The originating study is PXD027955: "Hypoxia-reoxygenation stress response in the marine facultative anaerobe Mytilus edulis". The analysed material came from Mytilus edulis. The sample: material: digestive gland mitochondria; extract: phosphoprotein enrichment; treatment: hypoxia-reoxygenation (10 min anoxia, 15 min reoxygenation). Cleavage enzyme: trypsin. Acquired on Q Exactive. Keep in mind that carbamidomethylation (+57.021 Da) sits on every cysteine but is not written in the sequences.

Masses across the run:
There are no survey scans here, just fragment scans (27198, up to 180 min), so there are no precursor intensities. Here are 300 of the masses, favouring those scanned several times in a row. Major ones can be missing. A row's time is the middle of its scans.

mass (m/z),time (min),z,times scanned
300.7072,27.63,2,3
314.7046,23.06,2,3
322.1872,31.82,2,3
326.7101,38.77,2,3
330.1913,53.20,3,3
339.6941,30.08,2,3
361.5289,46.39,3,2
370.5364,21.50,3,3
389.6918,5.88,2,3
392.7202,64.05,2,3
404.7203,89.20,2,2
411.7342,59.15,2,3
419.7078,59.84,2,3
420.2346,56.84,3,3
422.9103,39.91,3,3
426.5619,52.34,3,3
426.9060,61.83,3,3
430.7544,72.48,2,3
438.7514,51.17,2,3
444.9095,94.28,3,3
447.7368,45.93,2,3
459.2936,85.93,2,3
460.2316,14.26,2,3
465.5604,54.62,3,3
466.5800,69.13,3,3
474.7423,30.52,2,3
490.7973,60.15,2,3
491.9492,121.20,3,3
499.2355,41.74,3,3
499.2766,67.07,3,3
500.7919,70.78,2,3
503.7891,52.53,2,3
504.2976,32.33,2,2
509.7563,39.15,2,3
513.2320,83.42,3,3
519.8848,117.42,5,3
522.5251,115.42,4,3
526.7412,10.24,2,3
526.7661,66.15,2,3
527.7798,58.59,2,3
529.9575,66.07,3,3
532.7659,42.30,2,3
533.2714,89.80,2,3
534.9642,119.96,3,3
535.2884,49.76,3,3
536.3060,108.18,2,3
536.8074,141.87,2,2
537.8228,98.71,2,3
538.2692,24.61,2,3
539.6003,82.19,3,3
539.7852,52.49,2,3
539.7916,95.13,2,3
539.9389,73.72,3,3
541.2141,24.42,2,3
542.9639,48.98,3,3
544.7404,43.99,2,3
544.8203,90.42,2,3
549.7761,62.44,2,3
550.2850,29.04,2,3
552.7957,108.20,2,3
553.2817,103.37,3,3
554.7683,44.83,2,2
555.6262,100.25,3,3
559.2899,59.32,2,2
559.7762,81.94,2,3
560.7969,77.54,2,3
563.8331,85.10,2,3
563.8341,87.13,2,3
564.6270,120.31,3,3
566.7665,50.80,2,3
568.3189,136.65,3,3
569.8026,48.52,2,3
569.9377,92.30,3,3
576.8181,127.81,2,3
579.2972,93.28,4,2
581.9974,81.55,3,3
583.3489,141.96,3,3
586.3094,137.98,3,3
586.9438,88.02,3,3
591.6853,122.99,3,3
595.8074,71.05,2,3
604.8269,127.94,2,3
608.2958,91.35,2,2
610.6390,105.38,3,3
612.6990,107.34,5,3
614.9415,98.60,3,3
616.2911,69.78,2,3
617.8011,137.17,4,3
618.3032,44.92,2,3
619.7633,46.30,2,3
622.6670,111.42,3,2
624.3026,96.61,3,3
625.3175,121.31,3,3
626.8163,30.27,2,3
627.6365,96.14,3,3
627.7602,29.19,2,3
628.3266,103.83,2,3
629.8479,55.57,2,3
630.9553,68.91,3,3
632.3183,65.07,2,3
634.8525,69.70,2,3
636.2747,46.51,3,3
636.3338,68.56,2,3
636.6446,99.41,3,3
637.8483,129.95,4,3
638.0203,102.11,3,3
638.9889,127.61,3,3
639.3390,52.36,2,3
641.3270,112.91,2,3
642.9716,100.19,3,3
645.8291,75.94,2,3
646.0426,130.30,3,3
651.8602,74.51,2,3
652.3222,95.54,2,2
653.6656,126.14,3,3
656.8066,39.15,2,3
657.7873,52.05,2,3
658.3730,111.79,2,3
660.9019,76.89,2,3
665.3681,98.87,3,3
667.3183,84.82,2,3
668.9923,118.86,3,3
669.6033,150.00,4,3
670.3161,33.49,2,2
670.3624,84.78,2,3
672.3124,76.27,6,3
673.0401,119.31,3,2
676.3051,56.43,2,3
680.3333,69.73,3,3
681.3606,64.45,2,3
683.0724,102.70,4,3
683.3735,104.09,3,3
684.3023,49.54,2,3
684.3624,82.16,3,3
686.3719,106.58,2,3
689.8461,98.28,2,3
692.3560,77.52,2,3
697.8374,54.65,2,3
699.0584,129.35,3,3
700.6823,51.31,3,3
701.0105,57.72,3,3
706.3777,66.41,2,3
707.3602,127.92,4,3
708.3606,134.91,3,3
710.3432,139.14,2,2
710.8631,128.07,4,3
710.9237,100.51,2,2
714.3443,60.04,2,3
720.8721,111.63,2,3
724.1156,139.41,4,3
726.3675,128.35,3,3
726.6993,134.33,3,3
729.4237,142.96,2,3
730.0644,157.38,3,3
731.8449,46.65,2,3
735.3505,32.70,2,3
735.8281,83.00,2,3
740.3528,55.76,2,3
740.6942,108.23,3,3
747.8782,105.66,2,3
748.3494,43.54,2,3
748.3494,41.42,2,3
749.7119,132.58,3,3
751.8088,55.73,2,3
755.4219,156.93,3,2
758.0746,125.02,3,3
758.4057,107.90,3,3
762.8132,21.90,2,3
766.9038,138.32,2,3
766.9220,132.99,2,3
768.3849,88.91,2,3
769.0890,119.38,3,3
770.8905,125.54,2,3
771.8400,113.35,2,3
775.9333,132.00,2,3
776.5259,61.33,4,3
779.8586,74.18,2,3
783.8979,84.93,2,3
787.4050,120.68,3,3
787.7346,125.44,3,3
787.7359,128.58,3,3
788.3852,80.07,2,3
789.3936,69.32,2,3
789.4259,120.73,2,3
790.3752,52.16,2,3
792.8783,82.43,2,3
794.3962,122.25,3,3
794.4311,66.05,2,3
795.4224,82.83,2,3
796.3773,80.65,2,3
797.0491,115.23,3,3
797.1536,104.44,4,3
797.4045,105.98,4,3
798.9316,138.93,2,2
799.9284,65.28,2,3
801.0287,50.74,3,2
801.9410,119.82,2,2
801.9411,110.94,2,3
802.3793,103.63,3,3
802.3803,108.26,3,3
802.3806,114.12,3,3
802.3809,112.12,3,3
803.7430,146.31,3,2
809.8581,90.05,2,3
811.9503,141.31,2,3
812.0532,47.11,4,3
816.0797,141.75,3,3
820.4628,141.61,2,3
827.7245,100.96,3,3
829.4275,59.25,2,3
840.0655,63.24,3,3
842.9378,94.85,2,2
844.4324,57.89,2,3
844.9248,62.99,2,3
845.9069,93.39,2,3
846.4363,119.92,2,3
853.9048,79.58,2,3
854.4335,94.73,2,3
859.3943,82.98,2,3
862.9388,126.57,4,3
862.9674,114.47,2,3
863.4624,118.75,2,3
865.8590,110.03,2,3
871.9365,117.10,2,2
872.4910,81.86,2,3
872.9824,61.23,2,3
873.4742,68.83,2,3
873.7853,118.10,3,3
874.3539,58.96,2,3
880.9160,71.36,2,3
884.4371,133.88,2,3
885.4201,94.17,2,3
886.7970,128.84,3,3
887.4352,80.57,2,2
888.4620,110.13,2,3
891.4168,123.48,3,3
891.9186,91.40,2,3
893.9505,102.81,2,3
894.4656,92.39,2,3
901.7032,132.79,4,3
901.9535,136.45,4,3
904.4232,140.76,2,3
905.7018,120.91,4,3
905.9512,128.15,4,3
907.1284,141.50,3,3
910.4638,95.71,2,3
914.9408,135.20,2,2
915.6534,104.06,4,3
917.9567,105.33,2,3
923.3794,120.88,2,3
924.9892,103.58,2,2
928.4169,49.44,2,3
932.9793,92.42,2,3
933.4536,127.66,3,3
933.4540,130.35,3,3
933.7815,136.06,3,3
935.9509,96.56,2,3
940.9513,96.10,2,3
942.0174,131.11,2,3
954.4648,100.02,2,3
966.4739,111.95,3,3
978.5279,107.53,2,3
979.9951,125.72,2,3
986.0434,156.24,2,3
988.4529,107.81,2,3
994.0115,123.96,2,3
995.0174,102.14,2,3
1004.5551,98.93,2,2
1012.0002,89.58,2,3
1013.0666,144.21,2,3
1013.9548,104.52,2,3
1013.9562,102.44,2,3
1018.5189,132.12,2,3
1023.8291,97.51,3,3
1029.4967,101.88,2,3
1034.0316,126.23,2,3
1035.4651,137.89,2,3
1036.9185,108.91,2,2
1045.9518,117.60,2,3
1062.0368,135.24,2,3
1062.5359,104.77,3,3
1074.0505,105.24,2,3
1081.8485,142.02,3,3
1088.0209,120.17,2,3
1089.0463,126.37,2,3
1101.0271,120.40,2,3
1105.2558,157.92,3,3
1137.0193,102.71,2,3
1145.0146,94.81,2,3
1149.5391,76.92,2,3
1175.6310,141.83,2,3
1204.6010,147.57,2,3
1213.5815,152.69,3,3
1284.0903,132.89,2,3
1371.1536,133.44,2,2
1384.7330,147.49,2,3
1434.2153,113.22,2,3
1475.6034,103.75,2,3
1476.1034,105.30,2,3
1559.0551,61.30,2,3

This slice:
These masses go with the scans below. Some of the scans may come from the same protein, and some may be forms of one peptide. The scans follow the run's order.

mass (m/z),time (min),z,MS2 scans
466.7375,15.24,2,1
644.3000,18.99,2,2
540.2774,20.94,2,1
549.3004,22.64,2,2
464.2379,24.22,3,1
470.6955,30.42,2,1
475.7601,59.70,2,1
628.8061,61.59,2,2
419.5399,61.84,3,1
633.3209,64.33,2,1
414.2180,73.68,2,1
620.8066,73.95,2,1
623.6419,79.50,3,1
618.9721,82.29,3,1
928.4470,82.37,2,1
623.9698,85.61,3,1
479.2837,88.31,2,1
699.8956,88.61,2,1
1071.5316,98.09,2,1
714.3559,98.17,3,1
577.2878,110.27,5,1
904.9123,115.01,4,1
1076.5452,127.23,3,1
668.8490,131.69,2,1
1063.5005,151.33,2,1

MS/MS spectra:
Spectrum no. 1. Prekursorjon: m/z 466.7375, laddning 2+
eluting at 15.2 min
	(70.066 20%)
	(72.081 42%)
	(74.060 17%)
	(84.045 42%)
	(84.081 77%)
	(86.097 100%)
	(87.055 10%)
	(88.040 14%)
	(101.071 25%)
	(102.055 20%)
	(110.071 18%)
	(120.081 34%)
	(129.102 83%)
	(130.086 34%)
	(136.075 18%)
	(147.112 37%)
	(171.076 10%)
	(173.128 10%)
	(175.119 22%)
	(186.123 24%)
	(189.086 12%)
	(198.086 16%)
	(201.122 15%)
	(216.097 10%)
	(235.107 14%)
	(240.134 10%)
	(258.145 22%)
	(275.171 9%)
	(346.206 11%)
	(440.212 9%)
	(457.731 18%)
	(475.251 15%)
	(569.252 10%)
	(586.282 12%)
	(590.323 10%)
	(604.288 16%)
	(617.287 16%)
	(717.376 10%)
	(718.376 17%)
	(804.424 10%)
Peptide call: QSLEEAQK
Match confidence: confident
Lower-ranked matches: none
Protein: Vacuolar protein sorting-associated protein 53 homolog (MEDL_67139, A0A8S3VHK8)
Peak annotations: Imm-L/I at 86.097, y1-H2O at 129.102, Imm-K-NH3 at 84.081, Imm-E-H2O at 84.045, y1 at 147.112, y1-NH3 at 130.086, a1 at 101.071, y2-NH3 at 258.145, Imm-E at 102.055, prec-H2O^2+ at 457.731, y5 at 604.288, b2-H2O at 198.086, y4 at 475.251, y5-H2O at 586.282, y3 at 346.206, b5-H2O at 569.252, y6 at 717.376, b2 at 216.097, y2 at 275.171, b4-H2O at 440.212

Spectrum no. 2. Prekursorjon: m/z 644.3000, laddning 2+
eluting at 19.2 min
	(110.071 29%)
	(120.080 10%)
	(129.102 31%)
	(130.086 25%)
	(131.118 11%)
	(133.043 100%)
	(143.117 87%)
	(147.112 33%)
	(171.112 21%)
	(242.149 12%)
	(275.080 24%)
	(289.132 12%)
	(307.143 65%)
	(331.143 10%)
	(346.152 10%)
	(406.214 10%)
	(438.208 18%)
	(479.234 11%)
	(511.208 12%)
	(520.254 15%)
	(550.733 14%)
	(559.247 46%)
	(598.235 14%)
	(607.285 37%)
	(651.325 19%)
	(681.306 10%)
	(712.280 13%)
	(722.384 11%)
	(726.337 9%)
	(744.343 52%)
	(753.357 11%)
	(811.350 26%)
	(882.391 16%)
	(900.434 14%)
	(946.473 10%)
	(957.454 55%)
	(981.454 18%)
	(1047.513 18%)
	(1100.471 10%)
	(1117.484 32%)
Peptide call: GLCGGVHSNVCK
Match confidence: confident
Lower-ranked matches: none
Protein: F-ATPase gamma subunit (MEDL_4040, A0A8S3PYB2)
Peak annotations: Imm-C(cam) at 133.043, a2 at 143.117, y2 at 307.143, y9 at 957.454, y6 at 744.343, y10^2+ at 559.247, y5 at 607.285, y1 at 147.112, y10 at 1117.484, y1-H2O at 129.102, Imm-H at 110.071, y1-NH3 at 130.086, internal CGG at 275.080, b2 at 171.112, b10 at 981.454, internal VHSN at 438.208, b9 at 882.391, y4 at 520.254, y10-NH3^2+ at 550.733, y8 at 900.434, y2-H2O at 289.132, y9^2+ at 479.234, b7 at 681.306, b3 at 331.143, y3 at 406.214, y6-H2O at 726.337

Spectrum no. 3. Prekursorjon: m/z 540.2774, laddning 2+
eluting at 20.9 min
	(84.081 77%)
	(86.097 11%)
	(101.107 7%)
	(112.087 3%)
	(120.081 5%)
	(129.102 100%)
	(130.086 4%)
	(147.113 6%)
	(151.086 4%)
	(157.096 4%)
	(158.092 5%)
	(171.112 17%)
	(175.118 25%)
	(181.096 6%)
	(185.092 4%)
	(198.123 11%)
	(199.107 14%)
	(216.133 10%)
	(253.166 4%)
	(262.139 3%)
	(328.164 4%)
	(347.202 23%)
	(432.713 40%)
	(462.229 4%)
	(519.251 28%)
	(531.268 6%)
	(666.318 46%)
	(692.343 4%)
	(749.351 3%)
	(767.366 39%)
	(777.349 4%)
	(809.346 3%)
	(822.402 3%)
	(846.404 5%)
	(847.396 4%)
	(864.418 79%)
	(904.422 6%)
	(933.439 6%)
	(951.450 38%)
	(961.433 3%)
Peptide call: KSPTFGDATR
Match confidence: confident
Lower-ranked matches: none
Protein: F-ATPase gamma subunit (MEDL_4040, A0A8S3PYB2)
Peak annotations: y8 at 864.418, Imm-K-NH3 at 84.081, y6 at 666.318, y8^2+ at 432.713, y7 at 767.366, y9 at 951.450, y5 at 519.251, y1 at 175.118, y3 at 347.202, b2-NH3 at 199.107, b2-H2O at 198.123, b2 at 216.133, a1 at 101.107, y9-H2O at 933.439, prec-H2O^2+ at 531.268, y8-H2O at 846.404, Imm-F at 120.081, y1-NH3 at 158.092, y8-NH3 at 847.396, internal SP-CO at 157.096, y4 at 462.229, internal SP at 185.092, y7-H2O at 749.351, Imm-R-NH3 at 112.087

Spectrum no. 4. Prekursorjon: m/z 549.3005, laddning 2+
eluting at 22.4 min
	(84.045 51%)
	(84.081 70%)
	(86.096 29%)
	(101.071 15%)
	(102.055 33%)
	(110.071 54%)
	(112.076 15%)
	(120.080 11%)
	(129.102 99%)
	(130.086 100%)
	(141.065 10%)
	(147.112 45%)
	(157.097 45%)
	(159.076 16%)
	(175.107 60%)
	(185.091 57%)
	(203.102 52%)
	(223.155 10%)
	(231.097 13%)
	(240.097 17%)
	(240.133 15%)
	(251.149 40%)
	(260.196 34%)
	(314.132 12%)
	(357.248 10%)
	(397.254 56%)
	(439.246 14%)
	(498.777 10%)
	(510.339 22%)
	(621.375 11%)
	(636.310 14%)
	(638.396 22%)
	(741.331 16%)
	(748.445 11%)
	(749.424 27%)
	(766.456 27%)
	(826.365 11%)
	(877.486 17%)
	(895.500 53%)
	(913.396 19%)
Peptide call: TTEQQIHLK
Match confidence: confident
Lower-ranked matches: none
Protein: F-ATPase gamma subunit (MEDL_4040, A0A8S3PYB2)
Peak annotations: y1-NH3 at 130.086, y1-H2O at 129.102, Imm-K-NH3 at 84.081, a2 at 175.107, b2-H2O at 185.091, y3 at 397.254, Imm-H at 110.071, y7 at 895.500, b2 at 203.102, Imm-E-H2O at 84.045, y1 at 147.112, internal IH at 251.149, y2 at 260.196, Imm-E at 102.055, Imm-L/I at 86.096, y6 at 766.456, y6-NH3 at 749.424, y4 at 510.339, y5 at 638.396, y7-H2O at 877.486, Imm-Q at 101.071, y7-H2O^2+ at 439.246, internal TE at 231.097, b3-H2O at 314.132, y5-NH3 at 621.375, y8^2+ at 498.777, internal IH-CO at 223.155

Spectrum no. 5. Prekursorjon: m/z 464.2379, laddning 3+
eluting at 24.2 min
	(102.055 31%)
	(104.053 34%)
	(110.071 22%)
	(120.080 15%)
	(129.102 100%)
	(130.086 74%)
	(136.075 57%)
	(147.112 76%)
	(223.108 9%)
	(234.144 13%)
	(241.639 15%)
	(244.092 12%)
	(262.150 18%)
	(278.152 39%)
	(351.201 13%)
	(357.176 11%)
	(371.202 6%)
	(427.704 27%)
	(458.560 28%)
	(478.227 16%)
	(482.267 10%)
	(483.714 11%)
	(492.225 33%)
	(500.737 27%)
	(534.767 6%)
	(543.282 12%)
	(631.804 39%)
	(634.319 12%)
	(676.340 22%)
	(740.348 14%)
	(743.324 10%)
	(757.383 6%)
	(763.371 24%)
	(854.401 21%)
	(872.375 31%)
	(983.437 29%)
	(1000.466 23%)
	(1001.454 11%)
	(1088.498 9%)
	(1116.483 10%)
Peptide call: unknown

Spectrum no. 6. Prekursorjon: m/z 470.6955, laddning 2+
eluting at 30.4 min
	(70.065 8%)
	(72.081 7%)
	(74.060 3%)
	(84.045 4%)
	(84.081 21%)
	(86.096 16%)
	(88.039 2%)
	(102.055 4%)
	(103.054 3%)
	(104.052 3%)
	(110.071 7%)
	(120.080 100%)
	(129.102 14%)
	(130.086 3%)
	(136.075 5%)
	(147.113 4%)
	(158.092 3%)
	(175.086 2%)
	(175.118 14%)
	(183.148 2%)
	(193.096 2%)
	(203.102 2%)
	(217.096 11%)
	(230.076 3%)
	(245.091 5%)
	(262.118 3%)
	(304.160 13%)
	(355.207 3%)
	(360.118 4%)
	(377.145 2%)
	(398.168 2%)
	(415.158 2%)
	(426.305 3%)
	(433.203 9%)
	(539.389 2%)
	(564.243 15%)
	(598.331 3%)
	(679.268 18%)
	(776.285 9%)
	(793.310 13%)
Peptide call: FNDMEER
Match confidence: confident
Lower-ranked matches: none
Protein: NAD(P)H oxidase (H2O2-forming) (MEDL_7909, A0A8S3QDP3)
Peak annotations: Imm-F at 120.080, y5 at 679.268, y4 at 564.243, y1 at 175.118, y2 at 304.160, y6 at 793.310, y6-NH3 at 776.285, y3 at 433.203, b2-NH3 at 245.091, Imm-E-H2O at 84.045, b3-NH3 at 360.118, Imm-E at 102.055, b2 at 262.118, y1-NH3 at 158.092, Imm-M at 104.052, internal ND at 230.076, b3 at 377.145, Imm-D at 88.039

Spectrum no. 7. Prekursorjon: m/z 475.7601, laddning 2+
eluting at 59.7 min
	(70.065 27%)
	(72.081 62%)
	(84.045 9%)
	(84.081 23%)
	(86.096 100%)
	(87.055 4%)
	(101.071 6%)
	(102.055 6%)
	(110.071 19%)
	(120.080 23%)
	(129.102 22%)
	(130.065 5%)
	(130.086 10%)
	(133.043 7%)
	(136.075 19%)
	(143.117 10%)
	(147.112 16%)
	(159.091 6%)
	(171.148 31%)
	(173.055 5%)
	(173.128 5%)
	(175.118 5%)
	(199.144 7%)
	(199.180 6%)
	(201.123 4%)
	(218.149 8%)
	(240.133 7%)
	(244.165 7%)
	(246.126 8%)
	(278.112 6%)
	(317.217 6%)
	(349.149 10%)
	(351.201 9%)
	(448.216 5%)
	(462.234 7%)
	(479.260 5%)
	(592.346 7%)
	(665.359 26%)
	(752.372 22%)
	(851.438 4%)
Peptide call: VVCLQGFK
Match confidence: confident
Lower-ranked matches: none
Protein: NAD(P)H oxidase (H2O2-forming) (MEDL_7909, A0A8S3QDP3)
Peak annotations: Imm-L/I at 86.096, Imm-V at 72.081, a2 at 171.148, Imm-F at 120.080, Imm-K-NH3 at 84.081, y1-H2O at 129.102, y6 at 752.372, y1 at 147.112, y1-NH3 at 130.086, y3 at 351.201, Imm-Q-NH3 at 84.045, b2 at 199.144, y4^2+ at 240.133, y4-NH3 at 462.234, Imm-C(cam) at 133.043, y5 at 592.346, Imm-Q at 101.071, y4 at 479.260, y7 at 851.438

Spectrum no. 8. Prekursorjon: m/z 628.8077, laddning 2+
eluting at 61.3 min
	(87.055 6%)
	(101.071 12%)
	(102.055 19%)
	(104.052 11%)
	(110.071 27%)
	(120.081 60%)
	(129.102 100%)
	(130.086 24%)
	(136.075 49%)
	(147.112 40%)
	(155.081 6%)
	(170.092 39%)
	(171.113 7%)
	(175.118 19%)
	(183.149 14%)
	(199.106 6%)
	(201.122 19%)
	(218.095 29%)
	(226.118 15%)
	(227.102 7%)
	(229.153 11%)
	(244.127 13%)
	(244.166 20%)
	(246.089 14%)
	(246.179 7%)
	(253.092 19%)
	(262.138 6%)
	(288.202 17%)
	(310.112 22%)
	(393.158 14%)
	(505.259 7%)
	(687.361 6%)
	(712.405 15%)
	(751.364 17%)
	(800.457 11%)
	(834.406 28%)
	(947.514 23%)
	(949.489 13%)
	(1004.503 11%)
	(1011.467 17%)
Peptide call: NMFLM[+15.9949]VDKDK
Match confidence: probable
Lower-ranked matches: none
Protein: NAD(P)H oxidase (H2O2-forming) (MEDL_7909, A0A8S3QDP3)
Peak annotations: y1-H2O at 129.102, Imm-F at 120.081, y1 at 147.112, a2 at 218.095, y1-NH3 at 130.086, y8-CH4SO at 947.514, y6 at 751.364, b3 at 393.158, b2 at 246.089, y2-H2O at 244.127, Imm-M at 104.052, y4 at 505.259, a1 at 87.055, y6-CH4SO at 687.361, y2 at 262.138

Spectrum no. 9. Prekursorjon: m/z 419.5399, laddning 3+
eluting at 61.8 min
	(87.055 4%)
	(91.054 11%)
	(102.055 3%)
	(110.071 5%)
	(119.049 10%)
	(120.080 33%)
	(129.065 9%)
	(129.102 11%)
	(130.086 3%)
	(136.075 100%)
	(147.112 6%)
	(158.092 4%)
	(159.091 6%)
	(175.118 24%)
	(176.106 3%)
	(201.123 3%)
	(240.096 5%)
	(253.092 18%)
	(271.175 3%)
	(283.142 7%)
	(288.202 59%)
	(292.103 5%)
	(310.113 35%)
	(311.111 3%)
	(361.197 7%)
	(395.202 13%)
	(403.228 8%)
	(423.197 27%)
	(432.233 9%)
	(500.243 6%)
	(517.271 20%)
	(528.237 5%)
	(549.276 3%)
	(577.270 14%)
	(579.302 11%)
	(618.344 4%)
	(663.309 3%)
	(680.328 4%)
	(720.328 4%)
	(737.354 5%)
Peptide call: DHGLPGYNDIR
Match confidence: confident
Lower-ranked matches: none
Protein: NAD(P)H oxidase (H2O2-forming) (MEDL_7909, A0A8S3QDP3)
Peak annotations: Imm-Y at 136.075, y2 at 288.202, b3 at 310.113, b4 at 423.197, y1 at 175.118, y4 at 517.271, b2 at 253.092, b6 at 577.270, a4 at 395.202, y3 at 403.228, y4-NH3 at 500.243, Imm-H at 110.071, b3-H2O at 292.103, y6 at 737.354, y1-NH3 at 158.092, y6-NH3 at 720.328, Imm-N at 87.055, y5 at 680.328, y2-NH3 at 271.175, a6 at 549.276, y5-NH3 at 663.309

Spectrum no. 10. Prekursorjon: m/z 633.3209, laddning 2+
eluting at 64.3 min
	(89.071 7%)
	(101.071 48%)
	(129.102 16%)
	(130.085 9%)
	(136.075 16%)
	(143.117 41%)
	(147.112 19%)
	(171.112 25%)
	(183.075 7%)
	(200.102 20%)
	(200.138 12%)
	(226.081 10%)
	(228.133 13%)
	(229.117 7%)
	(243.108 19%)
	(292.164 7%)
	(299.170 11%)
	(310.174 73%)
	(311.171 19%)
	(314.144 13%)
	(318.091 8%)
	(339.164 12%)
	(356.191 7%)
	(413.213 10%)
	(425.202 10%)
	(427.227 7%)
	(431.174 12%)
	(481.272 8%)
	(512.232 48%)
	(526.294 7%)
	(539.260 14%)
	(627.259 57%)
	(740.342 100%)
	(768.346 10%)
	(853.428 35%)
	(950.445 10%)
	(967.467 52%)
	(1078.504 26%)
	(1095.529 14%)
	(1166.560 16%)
Peptide call: VAQNILDSDYK
Match confidence: confident
Lower-ranked matches: none
Protein: F-ATPase gamma subunit (MEDL_4040, A0A8S3PYB2)
Peak annotations: y6 at 740.342, y2 at 310.174, y5 at 627.259, y8 at 967.467, Imm-Q at 101.071, y4 at 512.232, a2 at 143.117, y7 at 853.428, y9-NH3 at 1078.504, b2 at 171.112, internal AQ at 200.102, y1 at 147.112, internal QN at 243.108, Imm-Y at 136.075, y10 at 1166.560, y1-H2O at 129.102, y9-H2O^2+ at 539.260, y9 at 1095.529, internal AQN at 314.144, internal NI at 228.133, internal LDSD at 431.174, internal NI-CO at 200.138, b3 at 299.170, y3 at 425.202, y8-NH3 at 950.445, b4 at 413.213, y1-NH3 at 130.085, internal DSD at 318.091, y2-H2O at 292.164, b5 at 526.294, internal QNI at 356.191, internal LD at 229.117, internal AQNI at 427.227

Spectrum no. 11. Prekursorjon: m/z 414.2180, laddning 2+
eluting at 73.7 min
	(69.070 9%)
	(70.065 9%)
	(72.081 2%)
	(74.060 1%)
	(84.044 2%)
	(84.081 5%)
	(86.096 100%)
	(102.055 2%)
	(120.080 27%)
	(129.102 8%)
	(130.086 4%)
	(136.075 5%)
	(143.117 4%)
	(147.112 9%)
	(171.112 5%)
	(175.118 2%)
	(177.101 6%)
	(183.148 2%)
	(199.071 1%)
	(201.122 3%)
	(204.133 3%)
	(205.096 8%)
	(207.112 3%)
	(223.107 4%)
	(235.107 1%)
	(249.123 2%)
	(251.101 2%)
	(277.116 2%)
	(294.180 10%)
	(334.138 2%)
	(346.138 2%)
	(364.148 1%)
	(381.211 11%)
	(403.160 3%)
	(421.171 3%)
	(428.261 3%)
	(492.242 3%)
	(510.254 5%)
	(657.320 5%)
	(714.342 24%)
Peptide call: IGFESFK
Match confidence: confident
Lower-ranked matches: none
Protein: NAD(P)H oxidase (H2O2-forming) (MEDL_7909, A0A8S3QDP3)
Peak annotations: Imm-L/I at 86.096, Imm-F at 120.080, y6 at 714.342, y3 at 381.211, y2 at 294.180, y1 at 147.112, y1-H2O at 129.102, internal GF at 205.096, internal GF-CO at 177.101, y5 at 657.320, b2 at 171.112, Imm-K-NH3 at 84.081, y4 at 510.254, y1-NH3 at 130.086, a2 at 143.117, internal SF-CO at 207.112, y4-H2O at 492.242, internal GFES at 421.171, internal GFE at 334.138, internal FES-H2O at 346.138, internal FE at 277.116, Imm-E-H2O at 84.044, internal FE-CO at 249.123, Imm-E at 102.055, internal FES at 364.148, internal SF at 235.107

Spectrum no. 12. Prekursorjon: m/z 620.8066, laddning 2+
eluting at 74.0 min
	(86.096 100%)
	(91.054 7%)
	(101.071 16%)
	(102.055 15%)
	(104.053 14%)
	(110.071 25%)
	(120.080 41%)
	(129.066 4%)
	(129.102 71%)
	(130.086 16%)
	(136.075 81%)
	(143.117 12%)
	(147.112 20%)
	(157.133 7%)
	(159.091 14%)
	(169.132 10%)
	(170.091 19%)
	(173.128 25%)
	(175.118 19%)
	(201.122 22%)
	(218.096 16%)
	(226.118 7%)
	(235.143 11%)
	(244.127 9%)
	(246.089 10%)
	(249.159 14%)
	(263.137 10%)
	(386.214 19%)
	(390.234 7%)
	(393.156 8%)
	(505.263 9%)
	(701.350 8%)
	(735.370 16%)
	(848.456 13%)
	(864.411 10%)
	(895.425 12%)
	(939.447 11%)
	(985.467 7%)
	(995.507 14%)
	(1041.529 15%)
Against scan 8, the neutral mass is about 16.00 Da lighter. Shared peaks include that scan's b2, b3, y1 and y4. Moved by the same mass: that scan's y6 to 735.370.
Peptide call: NMFLMVDKDK
Match confidence: confident
Lower-ranked matches: none
Protein: NAD(P)H oxidase (H2O2-forming) (MEDL_7909, A0A8S3QDP3)
Peak annotations: Imm-L/I at 86.096, y1-H2O at 129.102, Imm-F at 120.080, y1 at 147.112, y6 at 735.370, a2 at 218.096, y1-NH3 at 130.086, Imm-M at 104.053, y8 at 995.507, y7 at 848.456, b2 at 246.089, y4 at 505.263, y2-H2O at 244.127, b3 at 393.156, y3 at 390.234

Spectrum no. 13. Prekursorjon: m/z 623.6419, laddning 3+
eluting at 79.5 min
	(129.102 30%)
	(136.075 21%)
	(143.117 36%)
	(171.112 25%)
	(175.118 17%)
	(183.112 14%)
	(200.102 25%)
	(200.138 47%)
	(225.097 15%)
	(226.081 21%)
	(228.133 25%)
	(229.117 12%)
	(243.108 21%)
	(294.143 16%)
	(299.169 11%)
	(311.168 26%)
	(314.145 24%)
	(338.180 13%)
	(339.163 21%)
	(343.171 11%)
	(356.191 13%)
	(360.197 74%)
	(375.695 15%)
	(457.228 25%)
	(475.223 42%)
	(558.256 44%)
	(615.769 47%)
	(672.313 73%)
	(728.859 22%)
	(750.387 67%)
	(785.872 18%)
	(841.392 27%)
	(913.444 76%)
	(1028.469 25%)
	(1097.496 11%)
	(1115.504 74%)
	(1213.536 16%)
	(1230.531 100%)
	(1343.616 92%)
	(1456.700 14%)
Compared with scan 10, the neutral mass is about 603.28 Da heavier. The peaks in common include scan 10's b2 and b3. Shifted by that mass: scan 10's y1 to 750.387 (y6 here), y2 to 913.444 (y7 here), y3 to 1028.469 (y8 here), y4 to 1115.504 (y9 here), y5 to 1230.531 (y10 here).
Peptide call: VAQNILDSDYKFDNAR
Match confidence: confident
Lower-ranked matches: none
Protein: F-ATPase gamma subunit (MEDL_4040, A0A8S3PYB2)
Peak annotations: y10 at 1230.531, y11 at 1343.616, y7 at 913.444, y3 at 360.197, y9 at 1115.504, y11^2+ at 672.313, y6 at 750.387, internal NI-CO at 200.138, y10^2+ at 615.769, y9^2+ at 558.256, y4 at 475.223, a2 at 143.117, y14-NH3^2+ at 841.392, internal NI at 228.133, y7^2+ at 457.228, internal AQ at 200.102, b2 at 171.112, y8 at 1028.469, internal AQN at 314.145, y12^2+ at 728.859, internal QN at 243.108, Imm-Y at 136.075, y13^2+ at 785.872, y1 at 175.118, y6^2+ at 375.695, y12 at 1456.700, internal QNI at 356.191, internal LD at 229.117, y3-NH3 at 343.171, y9-H2O at 1097.496, b3 at 299.169

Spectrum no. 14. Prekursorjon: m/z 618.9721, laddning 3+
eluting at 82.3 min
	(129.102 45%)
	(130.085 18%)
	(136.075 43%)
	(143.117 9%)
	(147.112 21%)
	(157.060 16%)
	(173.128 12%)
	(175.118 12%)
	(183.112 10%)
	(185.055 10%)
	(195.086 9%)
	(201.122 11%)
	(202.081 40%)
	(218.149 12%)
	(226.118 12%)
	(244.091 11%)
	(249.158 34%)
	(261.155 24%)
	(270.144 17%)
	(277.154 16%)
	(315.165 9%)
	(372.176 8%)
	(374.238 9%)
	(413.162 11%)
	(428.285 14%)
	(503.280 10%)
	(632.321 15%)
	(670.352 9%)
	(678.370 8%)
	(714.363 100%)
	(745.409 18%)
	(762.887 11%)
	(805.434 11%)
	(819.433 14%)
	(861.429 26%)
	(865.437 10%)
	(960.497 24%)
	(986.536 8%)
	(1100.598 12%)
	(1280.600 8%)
Peptide call: SNLDMGHNLQLEELNK
Match confidence: confident
Lower-ranked matches: none
Protein: NAD(P)H oxidase (H2O2-forming) (MEDL_7909, A0A8S3QDP3)
Peak annotations: y1-H2O at 129.102, b2 at 202.081, y2 at 261.155, y1 at 147.112, y6 at 745.409, y1-NH3 at 130.085, y5 at 632.321, y9 at 1100.598, b4-NH3 at 413.162, y4 at 503.280, b2-NH3 at 185.055, b3 at 315.165, y3 at 374.238, internal LEE at 372.176

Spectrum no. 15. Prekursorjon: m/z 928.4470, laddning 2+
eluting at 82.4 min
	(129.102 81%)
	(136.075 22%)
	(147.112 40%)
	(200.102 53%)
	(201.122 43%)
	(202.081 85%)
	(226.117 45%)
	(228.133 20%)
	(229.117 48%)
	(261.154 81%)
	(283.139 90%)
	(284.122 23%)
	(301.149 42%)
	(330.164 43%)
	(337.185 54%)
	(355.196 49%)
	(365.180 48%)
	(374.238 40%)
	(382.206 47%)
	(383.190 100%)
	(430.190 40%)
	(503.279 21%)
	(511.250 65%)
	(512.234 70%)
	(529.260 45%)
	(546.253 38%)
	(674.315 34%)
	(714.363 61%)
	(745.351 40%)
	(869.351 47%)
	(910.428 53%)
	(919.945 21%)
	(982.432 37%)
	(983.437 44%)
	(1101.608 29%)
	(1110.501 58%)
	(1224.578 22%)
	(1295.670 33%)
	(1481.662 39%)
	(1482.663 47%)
Relative to scan 14, the neutral mass is about 0.98 Da heavier. The peaks in common include scan 14's b2, y1, y2, y3 and y4.
Peptide call: SNLDMGHNLQ[+0.9840]LEELNK
Match confidence: possible
Lower-ranked matches: SNLDMGHNLQLEELNK with an M+1 precursor, unlikely
The 1 Da shift has two readings: isotope or deamidation.
Protein: NAD(P)H oxidase (H2O2-forming) (MEDL_7909, A0A8S3QDP3), if the peptide is right
Peak annotations, taking the likeliest candidate: b2 at 202.081, y1-H2O at 129.102, y2 at 261.154, b8 at 869.351, b9 iso1 at 983.437, y3 at 374.238, b4 at 430.190, y1 at 147.112, b9 at 982.432, y4 at 503.279

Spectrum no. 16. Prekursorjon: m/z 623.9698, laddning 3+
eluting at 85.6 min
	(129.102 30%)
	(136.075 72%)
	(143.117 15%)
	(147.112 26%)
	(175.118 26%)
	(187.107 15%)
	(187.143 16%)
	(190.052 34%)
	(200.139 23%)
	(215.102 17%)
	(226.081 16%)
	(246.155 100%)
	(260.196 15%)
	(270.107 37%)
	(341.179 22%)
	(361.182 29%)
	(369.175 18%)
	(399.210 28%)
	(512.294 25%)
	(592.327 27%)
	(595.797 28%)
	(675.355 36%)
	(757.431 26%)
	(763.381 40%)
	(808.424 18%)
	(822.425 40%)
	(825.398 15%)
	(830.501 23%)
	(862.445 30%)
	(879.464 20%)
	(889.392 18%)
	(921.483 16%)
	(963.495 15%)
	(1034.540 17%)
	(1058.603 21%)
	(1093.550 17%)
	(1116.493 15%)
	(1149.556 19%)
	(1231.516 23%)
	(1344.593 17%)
Relative to scan 13, the neutral mass is about 0.98 Da heavier. The peaks in common include that scan's y1. Moved by the same mass: that scan's y3 to 361.182, y9 to 1116.493, y10 to 1231.516, y11 to 1344.593.
Peptide call: VAQNILDSDYKFDN[+0.9840]AR
Match confidence: probable
Lower-ranked matches: none
Protein: F-ATPase gamma subunit (MEDL_4040, A0A8S3PYB2)
Peak annotations: y2 at 246.155, Imm-Y at 136.075, y3 at 361.182, y1 at 175.118, y10 at 1231.516, y11 at 1344.593, y9 at 1116.493, a2 at 143.117

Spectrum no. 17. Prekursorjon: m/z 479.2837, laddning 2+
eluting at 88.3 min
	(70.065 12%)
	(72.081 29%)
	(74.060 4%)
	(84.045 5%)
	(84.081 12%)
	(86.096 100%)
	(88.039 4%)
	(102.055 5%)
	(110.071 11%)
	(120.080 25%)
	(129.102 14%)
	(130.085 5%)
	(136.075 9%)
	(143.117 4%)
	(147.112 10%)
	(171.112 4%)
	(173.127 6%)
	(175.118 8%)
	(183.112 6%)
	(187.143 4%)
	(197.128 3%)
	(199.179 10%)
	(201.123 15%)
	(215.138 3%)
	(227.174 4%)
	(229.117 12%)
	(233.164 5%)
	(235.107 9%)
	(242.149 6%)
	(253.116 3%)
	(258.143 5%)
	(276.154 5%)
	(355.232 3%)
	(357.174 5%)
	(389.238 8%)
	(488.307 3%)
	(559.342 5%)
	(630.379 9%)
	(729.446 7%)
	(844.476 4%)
Peptide call: LDVAAVLEK
Match confidence: confident
Lower-ranked matches: none
Protein: Netrin receptor UNC5 (MEDL_34559, A0A8S3SWK4)
Peak annotations: Imm-L/I at 86.096, Imm-V at 72.081, a2 at 201.123, y1-H2O at 129.102, b2 at 229.117, Imm-K-NH3 at 84.081, y1 at 147.112, y6 at 630.379, y3 at 389.238, y7 at 729.446, internal VAA at 242.149, internal DVAA at 357.174, y2-H2O at 258.143, Imm-E-H2O at 84.045, y5 at 559.342, Imm-E at 102.055, y2 at 276.154, y1-NH3 at 130.085, internal VA at 171.112, y8 at 844.476, internal VA-CO at 143.117, Imm-D at 88.039, internal AAVL at 355.232, y4 at 488.307

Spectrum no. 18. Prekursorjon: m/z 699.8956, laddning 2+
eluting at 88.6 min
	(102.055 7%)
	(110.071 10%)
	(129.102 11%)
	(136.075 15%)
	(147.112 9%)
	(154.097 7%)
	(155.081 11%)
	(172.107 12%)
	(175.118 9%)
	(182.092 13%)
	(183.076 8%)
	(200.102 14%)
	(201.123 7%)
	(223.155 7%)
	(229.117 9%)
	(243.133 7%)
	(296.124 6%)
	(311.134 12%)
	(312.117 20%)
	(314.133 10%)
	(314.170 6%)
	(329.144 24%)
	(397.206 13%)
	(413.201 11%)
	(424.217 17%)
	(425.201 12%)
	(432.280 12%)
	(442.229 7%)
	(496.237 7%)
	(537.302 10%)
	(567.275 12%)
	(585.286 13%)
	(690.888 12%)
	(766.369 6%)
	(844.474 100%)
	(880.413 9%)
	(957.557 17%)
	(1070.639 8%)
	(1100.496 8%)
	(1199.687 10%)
Peptide call: QAELLPSEVTALK
Match confidence: confident
Lower-ranked matches: none
Protein: NAD(P)H oxidase (H2O2-forming) (MEDL_7909, A0A8S3QDP3)
Peak annotations: y8 at 844.474, b3 at 329.144, b3-NH3 at 312.117, y9 at 957.557, b4-H2O at 424.217, b2 at 200.102, b2-H2O at 182.092, internal PSEVTA at 585.286, a2 at 172.107, b3-H2O at 311.134, y4 at 432.280, b4-NH3 at 425.201, prec-H2O^2+ at 690.888, internal PSEV at 413.201, y1-H2O at 129.102, internal PSE at 314.133, b5-H2O at 537.302, y11 at 1199.687, y1 at 147.112, internal EV at 229.117, y10 at 1070.639, b2-NH3 at 183.076, b4 at 442.229, internal VT at 201.123, Imm-E at 102.055, internal EL at 243.133, internal PSE-H2O at 296.124, internal AEL at 314.170

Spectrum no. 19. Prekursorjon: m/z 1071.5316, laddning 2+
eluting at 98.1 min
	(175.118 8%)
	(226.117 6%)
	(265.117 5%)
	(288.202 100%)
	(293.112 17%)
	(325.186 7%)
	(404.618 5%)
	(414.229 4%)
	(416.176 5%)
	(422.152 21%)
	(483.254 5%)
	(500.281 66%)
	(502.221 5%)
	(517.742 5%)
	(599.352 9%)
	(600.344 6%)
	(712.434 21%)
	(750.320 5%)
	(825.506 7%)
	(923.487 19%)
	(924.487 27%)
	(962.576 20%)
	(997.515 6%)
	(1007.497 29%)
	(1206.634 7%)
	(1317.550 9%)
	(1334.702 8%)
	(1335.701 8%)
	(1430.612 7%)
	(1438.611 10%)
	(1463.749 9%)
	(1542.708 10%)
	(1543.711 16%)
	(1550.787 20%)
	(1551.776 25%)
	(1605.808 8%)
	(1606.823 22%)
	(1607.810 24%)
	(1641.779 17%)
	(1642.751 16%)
Peptide call: GMTSTLSEQEDHILVPDLR with an M+1 precursor
Match confidence: confident
Lower-ranked matches: none
Protein: NAD(P)H oxidase (H2O2-forming) (MEDL_7909, A0A8S3QDP3)
Peak annotations: y2 at 288.202, y4 at 500.281, y6 at 712.434, y13 at 1550.787, y8 at 962.576, b15 at 1641.779, b14 iso1 at 1543.711, b14 at 1542.708, y12 at 1463.749, y5 at 599.352, y1 at 175.118, y11 iso1 at 1335.701, y11 at 1334.702, y10 at 1206.634, y4-NH3 at 483.254

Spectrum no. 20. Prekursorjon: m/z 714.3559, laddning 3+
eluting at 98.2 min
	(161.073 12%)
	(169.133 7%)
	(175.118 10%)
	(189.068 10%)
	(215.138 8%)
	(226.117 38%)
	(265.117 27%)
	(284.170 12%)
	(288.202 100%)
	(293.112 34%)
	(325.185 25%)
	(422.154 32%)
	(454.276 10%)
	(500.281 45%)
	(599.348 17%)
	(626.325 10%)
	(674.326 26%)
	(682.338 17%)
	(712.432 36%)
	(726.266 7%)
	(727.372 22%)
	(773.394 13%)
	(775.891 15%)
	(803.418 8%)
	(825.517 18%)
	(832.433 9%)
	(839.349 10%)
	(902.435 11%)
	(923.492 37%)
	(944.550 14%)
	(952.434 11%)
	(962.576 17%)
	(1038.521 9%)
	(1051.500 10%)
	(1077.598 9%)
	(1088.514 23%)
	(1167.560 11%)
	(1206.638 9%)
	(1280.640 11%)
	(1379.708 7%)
Peptide call: GMTSTLSEQEDHILVPDLR
Match confidence: confident
Lower-ranked matches: none
Protein: NAD(P)H oxidase (H2O2-forming) (MEDL_7909, A0A8S3QDP3)
Peak annotations: y2 at 288.202, y4 at 500.281, y6 at 712.432, y7 at 825.517, y5 at 599.348, y8 at 962.576, y13^2+ at 775.891, a2 at 161.073, b2 at 189.068, y1 at 175.118, y9 at 1077.598, y10 at 1206.638, y14^2+ at 832.433, internal TL at 215.138

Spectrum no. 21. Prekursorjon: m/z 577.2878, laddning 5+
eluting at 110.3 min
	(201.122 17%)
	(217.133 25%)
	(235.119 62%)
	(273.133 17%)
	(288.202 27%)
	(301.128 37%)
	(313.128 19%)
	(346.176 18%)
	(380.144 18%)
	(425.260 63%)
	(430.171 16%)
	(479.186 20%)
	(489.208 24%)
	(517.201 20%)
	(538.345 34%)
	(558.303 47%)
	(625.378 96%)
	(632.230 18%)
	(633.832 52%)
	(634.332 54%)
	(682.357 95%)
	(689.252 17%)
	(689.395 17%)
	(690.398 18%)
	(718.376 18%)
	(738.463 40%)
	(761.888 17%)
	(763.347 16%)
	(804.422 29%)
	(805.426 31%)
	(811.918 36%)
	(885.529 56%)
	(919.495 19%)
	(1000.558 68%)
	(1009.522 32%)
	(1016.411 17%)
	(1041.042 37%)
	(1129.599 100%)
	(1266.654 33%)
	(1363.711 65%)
Peptide call: LGDSEYHPFTLTSAPHEDFLSLHIR
Match confidence: confident
Lower-ranked matches: none
Protein: NAD(P)H oxidase (H2O2-forming) (MEDL_7909, A0A8S3QDP3)
Peak annotations: y9 at 1129.599, y5 at 625.378, y11^2+ at 682.357, y8 at 1000.558, y11 at 1363.711, y3 at 425.260, internal HP at 235.119, y7 at 885.529, y10^2+ iso1 at 634.332, y10^2+ at 633.832, y6 at 738.463, y18^2+ at 1041.042, internal YH at 301.128, y14^2+ at 811.918, y4 at 538.345, y10 at 1266.654, y2 at 288.202, internal PHED at 479.186, internal SEYH at 517.201, internal SEY at 380.144, internal PFT at 346.176, internal LS at 201.122, internal YH-CO at 273.133, internal EYH at 430.171

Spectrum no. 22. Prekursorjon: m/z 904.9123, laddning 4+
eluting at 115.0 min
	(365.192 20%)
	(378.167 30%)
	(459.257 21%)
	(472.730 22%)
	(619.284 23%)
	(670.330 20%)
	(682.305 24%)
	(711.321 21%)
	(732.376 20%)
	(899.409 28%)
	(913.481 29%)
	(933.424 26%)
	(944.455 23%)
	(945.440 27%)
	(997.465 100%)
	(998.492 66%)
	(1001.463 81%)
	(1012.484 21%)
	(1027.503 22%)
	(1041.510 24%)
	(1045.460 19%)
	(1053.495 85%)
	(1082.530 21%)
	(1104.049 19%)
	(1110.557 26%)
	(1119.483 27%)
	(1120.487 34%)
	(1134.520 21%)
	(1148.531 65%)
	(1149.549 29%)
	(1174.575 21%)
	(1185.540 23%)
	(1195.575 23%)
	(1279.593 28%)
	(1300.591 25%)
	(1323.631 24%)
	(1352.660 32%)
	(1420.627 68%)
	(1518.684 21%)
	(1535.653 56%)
Peptide call: VYDANNIEEGDKYPPLYVDGPFGEGHQDWYK with an M+1 precursor
Match confidence: possible
Lower-ranked matches: VYDAN[+0.9840]NIEEGDKYPPLYVDGPFGEGHQDWYK, unlikely; VYDANN[+0.9840]IEEGDKYPPLYVDGPFGEGHQDWYK, unlikely
The 1 Da shift has two readings: isotope or deamidation.
Protein: NAD(P)H oxidase (H2O2-forming) (MEDL_7909, A0A8S3QDP3)
Peak annotations, taking the likeliest candidate: y12 at 1420.627, y13 at 1535.653, y9 iso1 at 1120.487, b3 at 378.167, y9 at 1119.483, y7 at 933.424, y11^2+ at 682.305, y19^2+ at 1134.520, y26-NH3^2+ at 1518.684

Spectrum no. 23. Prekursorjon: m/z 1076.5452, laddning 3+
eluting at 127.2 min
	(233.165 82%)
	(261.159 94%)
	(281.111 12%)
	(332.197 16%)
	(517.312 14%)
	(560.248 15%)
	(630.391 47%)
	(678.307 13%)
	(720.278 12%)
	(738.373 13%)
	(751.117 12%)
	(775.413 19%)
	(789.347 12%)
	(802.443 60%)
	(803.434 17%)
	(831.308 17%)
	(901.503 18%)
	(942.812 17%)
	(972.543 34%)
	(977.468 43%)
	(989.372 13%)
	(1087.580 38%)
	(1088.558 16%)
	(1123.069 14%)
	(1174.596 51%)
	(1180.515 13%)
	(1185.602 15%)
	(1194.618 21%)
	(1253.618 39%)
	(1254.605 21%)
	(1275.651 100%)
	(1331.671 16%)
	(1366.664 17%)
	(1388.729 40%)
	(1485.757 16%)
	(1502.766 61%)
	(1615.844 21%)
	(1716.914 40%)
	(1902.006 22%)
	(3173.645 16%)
Peptide call: IFASEEYGSTLQNATLNITSDAVGDLKQNK
Match confidence: confident
Lower-ranked matches: none
Protein: NAD(P)H oxidase (H2O2-forming) (MEDL_7909, A0A8S3QDP3)
Peak annotations: y12 at 1275.651, b2 at 261.159, a2 at 233.165, y14 at 1502.766, y7 at 802.443, y11 at 1174.596, y5 at 630.391, y16 at 1716.914, y13 at 1388.729, y10 at 1087.580, y9 at 972.543, y18 at 1902.006, y15 at 1615.844, y23^2+ at 1194.618, y8 at 901.503, y14-NH3 at 1485.757, y25-H2O^2+ at 1331.671, b3 at 332.197, y23-H2O^2+ at 1185.602, y4 at 517.312

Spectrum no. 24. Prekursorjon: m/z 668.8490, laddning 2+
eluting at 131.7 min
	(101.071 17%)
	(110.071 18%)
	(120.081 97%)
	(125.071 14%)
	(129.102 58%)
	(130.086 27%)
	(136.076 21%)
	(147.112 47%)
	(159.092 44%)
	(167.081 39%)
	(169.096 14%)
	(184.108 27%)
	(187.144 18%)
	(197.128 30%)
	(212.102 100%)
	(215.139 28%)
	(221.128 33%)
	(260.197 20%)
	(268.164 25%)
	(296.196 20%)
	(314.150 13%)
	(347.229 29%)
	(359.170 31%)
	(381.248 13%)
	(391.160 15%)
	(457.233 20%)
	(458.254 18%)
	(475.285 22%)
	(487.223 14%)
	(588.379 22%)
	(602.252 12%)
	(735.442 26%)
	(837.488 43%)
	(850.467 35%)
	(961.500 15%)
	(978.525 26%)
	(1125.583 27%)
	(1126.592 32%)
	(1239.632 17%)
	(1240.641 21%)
Peptide call: PNFQDFLQSLK
Match confidence: confident
Lower-ranked matches: none
Protein: NAD(P)H oxidase (H2O2-forming) (MEDL_7909, A0A8S3QDP3)
Peak annotations: b2 at 212.102, Imm-F at 120.081, y1-H2O at 129.102, y1 at 147.112, y7 at 850.467, y9 iso1 at 1126.592, b3 at 359.170, y3 at 347.229, y1-NH3 at 130.086, y9 at 1125.583, a2 at 184.108, y6 at 735.442, y8 at 978.525, y5 at 588.379, y4 at 475.285, y10 iso1 at 1240.641, y2 at 260.197, y4-NH3 at 458.254, y10 at 1239.632, Imm-Q at 101.071, internal FQD at 391.160, y8-NH3 at 961.500, b4 at 487.223, b5 at 602.252

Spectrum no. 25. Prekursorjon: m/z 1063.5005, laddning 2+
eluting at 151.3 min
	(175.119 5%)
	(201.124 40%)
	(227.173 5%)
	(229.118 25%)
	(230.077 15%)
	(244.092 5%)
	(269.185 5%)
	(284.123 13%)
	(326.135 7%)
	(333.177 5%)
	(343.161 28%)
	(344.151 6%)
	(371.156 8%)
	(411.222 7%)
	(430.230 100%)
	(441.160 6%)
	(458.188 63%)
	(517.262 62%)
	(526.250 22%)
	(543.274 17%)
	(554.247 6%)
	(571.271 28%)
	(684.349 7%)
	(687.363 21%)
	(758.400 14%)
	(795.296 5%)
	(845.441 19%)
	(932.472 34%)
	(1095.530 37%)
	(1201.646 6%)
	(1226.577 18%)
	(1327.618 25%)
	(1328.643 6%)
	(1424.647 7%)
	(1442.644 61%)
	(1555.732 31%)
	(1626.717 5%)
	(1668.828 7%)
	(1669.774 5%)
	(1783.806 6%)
Peptide call: DLNDLIDTMYSSAGLSPGEK
Match confidence: confident
Lower-ranked matches: none
Protein: NAD(P)H oxidase (H2O2-forming) (MEDL_7909, A0A8S3QDP3)
Peak annotations: y4 at 430.230, b4 at 458.188, y5 at 517.262, y14 at 1442.644, a2 at 201.124, y11 at 1095.530, y10 at 932.472, y15 at 1555.732, b3 at 343.161, b5 at 571.271, b2 at 229.118, y13 at 1327.618, y7 at 687.363, y9 at 845.441, y12 at 1226.577, a5 at 543.274, internal ND at 230.077, y8 at 758.400, internal PGE at 284.123, internal SPGE at 371.156, y14-H2O at 1424.647, b3-NH3 at 326.135, y16 at 1668.828, b6 at 684.349, b4-NH3 at 441.160, b5-NH3 at 554.247, internal LI at 227.173, y3 at 333.177

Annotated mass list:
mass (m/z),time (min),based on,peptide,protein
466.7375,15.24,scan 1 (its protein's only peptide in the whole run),QSLEEAQK,Vacuolar protein sorting-associated protein 53 homolog (A0A8S3VHK8) (rests on one peptide)
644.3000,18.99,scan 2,GLCGGVHSNVCK,F-ATPase gamma subunit (A0A8S3PYB2)
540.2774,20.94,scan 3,KSPTFGDATR,F-ATPase gamma subunit (A0A8S3PYB2)
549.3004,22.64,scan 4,TTEQQIHLK,F-ATPase gamma subunit (A0A8S3PYB2)
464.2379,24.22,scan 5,not assigned,-
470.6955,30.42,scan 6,FNDMEER,NAD(P)H oxidase (H2O2-forming) (A0A8S3QDP3)
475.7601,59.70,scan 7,VVCLQGFK,NAD(P)H oxidase (H2O2-forming) (A0A8S3QDP3)
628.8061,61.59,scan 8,NMFLM[+15.9949]VDKDK,NAD(P)H oxidase (H2O2-forming) (A0A8S3QDP3)
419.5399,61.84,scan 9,DHGLPGYNDIR,NAD(P)H oxidase (H2O2-forming) (A0A8S3QDP3)
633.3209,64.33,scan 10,VAQNILDSDYK,F-ATPase gamma subunit (A0A8S3PYB2)
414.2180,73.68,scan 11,IGFESFK,NAD(P)H oxidase (H2O2-forming) (A0A8S3QDP3)
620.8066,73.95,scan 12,NMFLMVDKDK,NAD(P)H oxidase (H2O2-forming) (A0A8S3QDP3)
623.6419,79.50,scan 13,VAQNILDSDYKFDNAR,F-ATPase gamma subunit (A0A8S3PYB2)
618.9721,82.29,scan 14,SNLDMGHNLQLEELNK,NAD(P)H oxidase (H2O2-forming) (A0A8S3QDP3)
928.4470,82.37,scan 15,SNLDMGHNLQ[+0.9840]LEELNK (uncertain),"NAD(P)H oxidase (H2O2-forming) (A0A8S3QDP3), if the peptide is right"
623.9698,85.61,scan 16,VAQNILDSDYKFDN[+0.9840]AR,F-ATPase gamma subunit (A0A8S3PYB2)
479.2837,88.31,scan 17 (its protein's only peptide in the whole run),LDVAAVLEK,Netrin receptor UNC5 (A0A8S3SWK4) (rests on one peptide)
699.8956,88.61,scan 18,QAELLPSEVTALK,NAD(P)H oxidase (H2O2-forming) (A0A8S3QDP3)
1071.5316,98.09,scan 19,GMTSTLSEQEDHILVPDLR with an M+1 precursor,NAD(P)H oxidase (H2O2-forming) (A0A8S3QDP3)
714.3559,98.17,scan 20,GMTSTLSEQEDHILVPDLR,NAD(P)H oxidase (H2O2-forming) (A0A8S3QDP3)
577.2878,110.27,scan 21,LGDSEYHPFTLTSAPHEDFLSLHIR,NAD(P)H oxidase (H2O2-forming) (A0A8S3QDP3)
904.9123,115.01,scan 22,VYDANNIEEGDKYPPLYVDGPFGEGHQDWYK with an M+1 precursor (uncertain),NAD(P)H oxidase (H2O2-forming) (A0A8S3QDP3)
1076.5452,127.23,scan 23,IFASEEYGSTLQNATLNITSDAVGDLKQNK,NAD(P)H oxidase (H2O2-forming) (A0A8S3QDP3)
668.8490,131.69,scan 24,PNFQDFLQSLK,NAD(P)H oxidase (H2O2-forming) (A0A8S3QDP3)
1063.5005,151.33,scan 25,DLNDLIDTMYSSAGLSPGEK,NAD(P)H oxidase (H2O2-forming) (A0A8S3QDP3)

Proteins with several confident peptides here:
- Scans 2, 3, 4, 10, 13 and 16: 5 peptides of F-ATPase gamma subunit (MEDL_4040, A0A8S3PYB2). These scans cover residues 78-89, 135-160 and 174-182 of its 273 residues.
- Scans 6, 7, 8, 9, 11, 12, 14, 18, 19, 20, 21, 22, 23, 24 and 25: 13 peptides of NAD(P)H oxidase (H2O2-forming) (MEDL_7909, A0A8S3QDP3). These scans cover residues 416-434, 458-468, 769-775, 823-830, 834-849, 875-884, 948-974, 976-1005, 1298-1310, 1332-1356, 1368-1398 and 1515-1525 of its 1571 residues. Scan 15 may belong here too.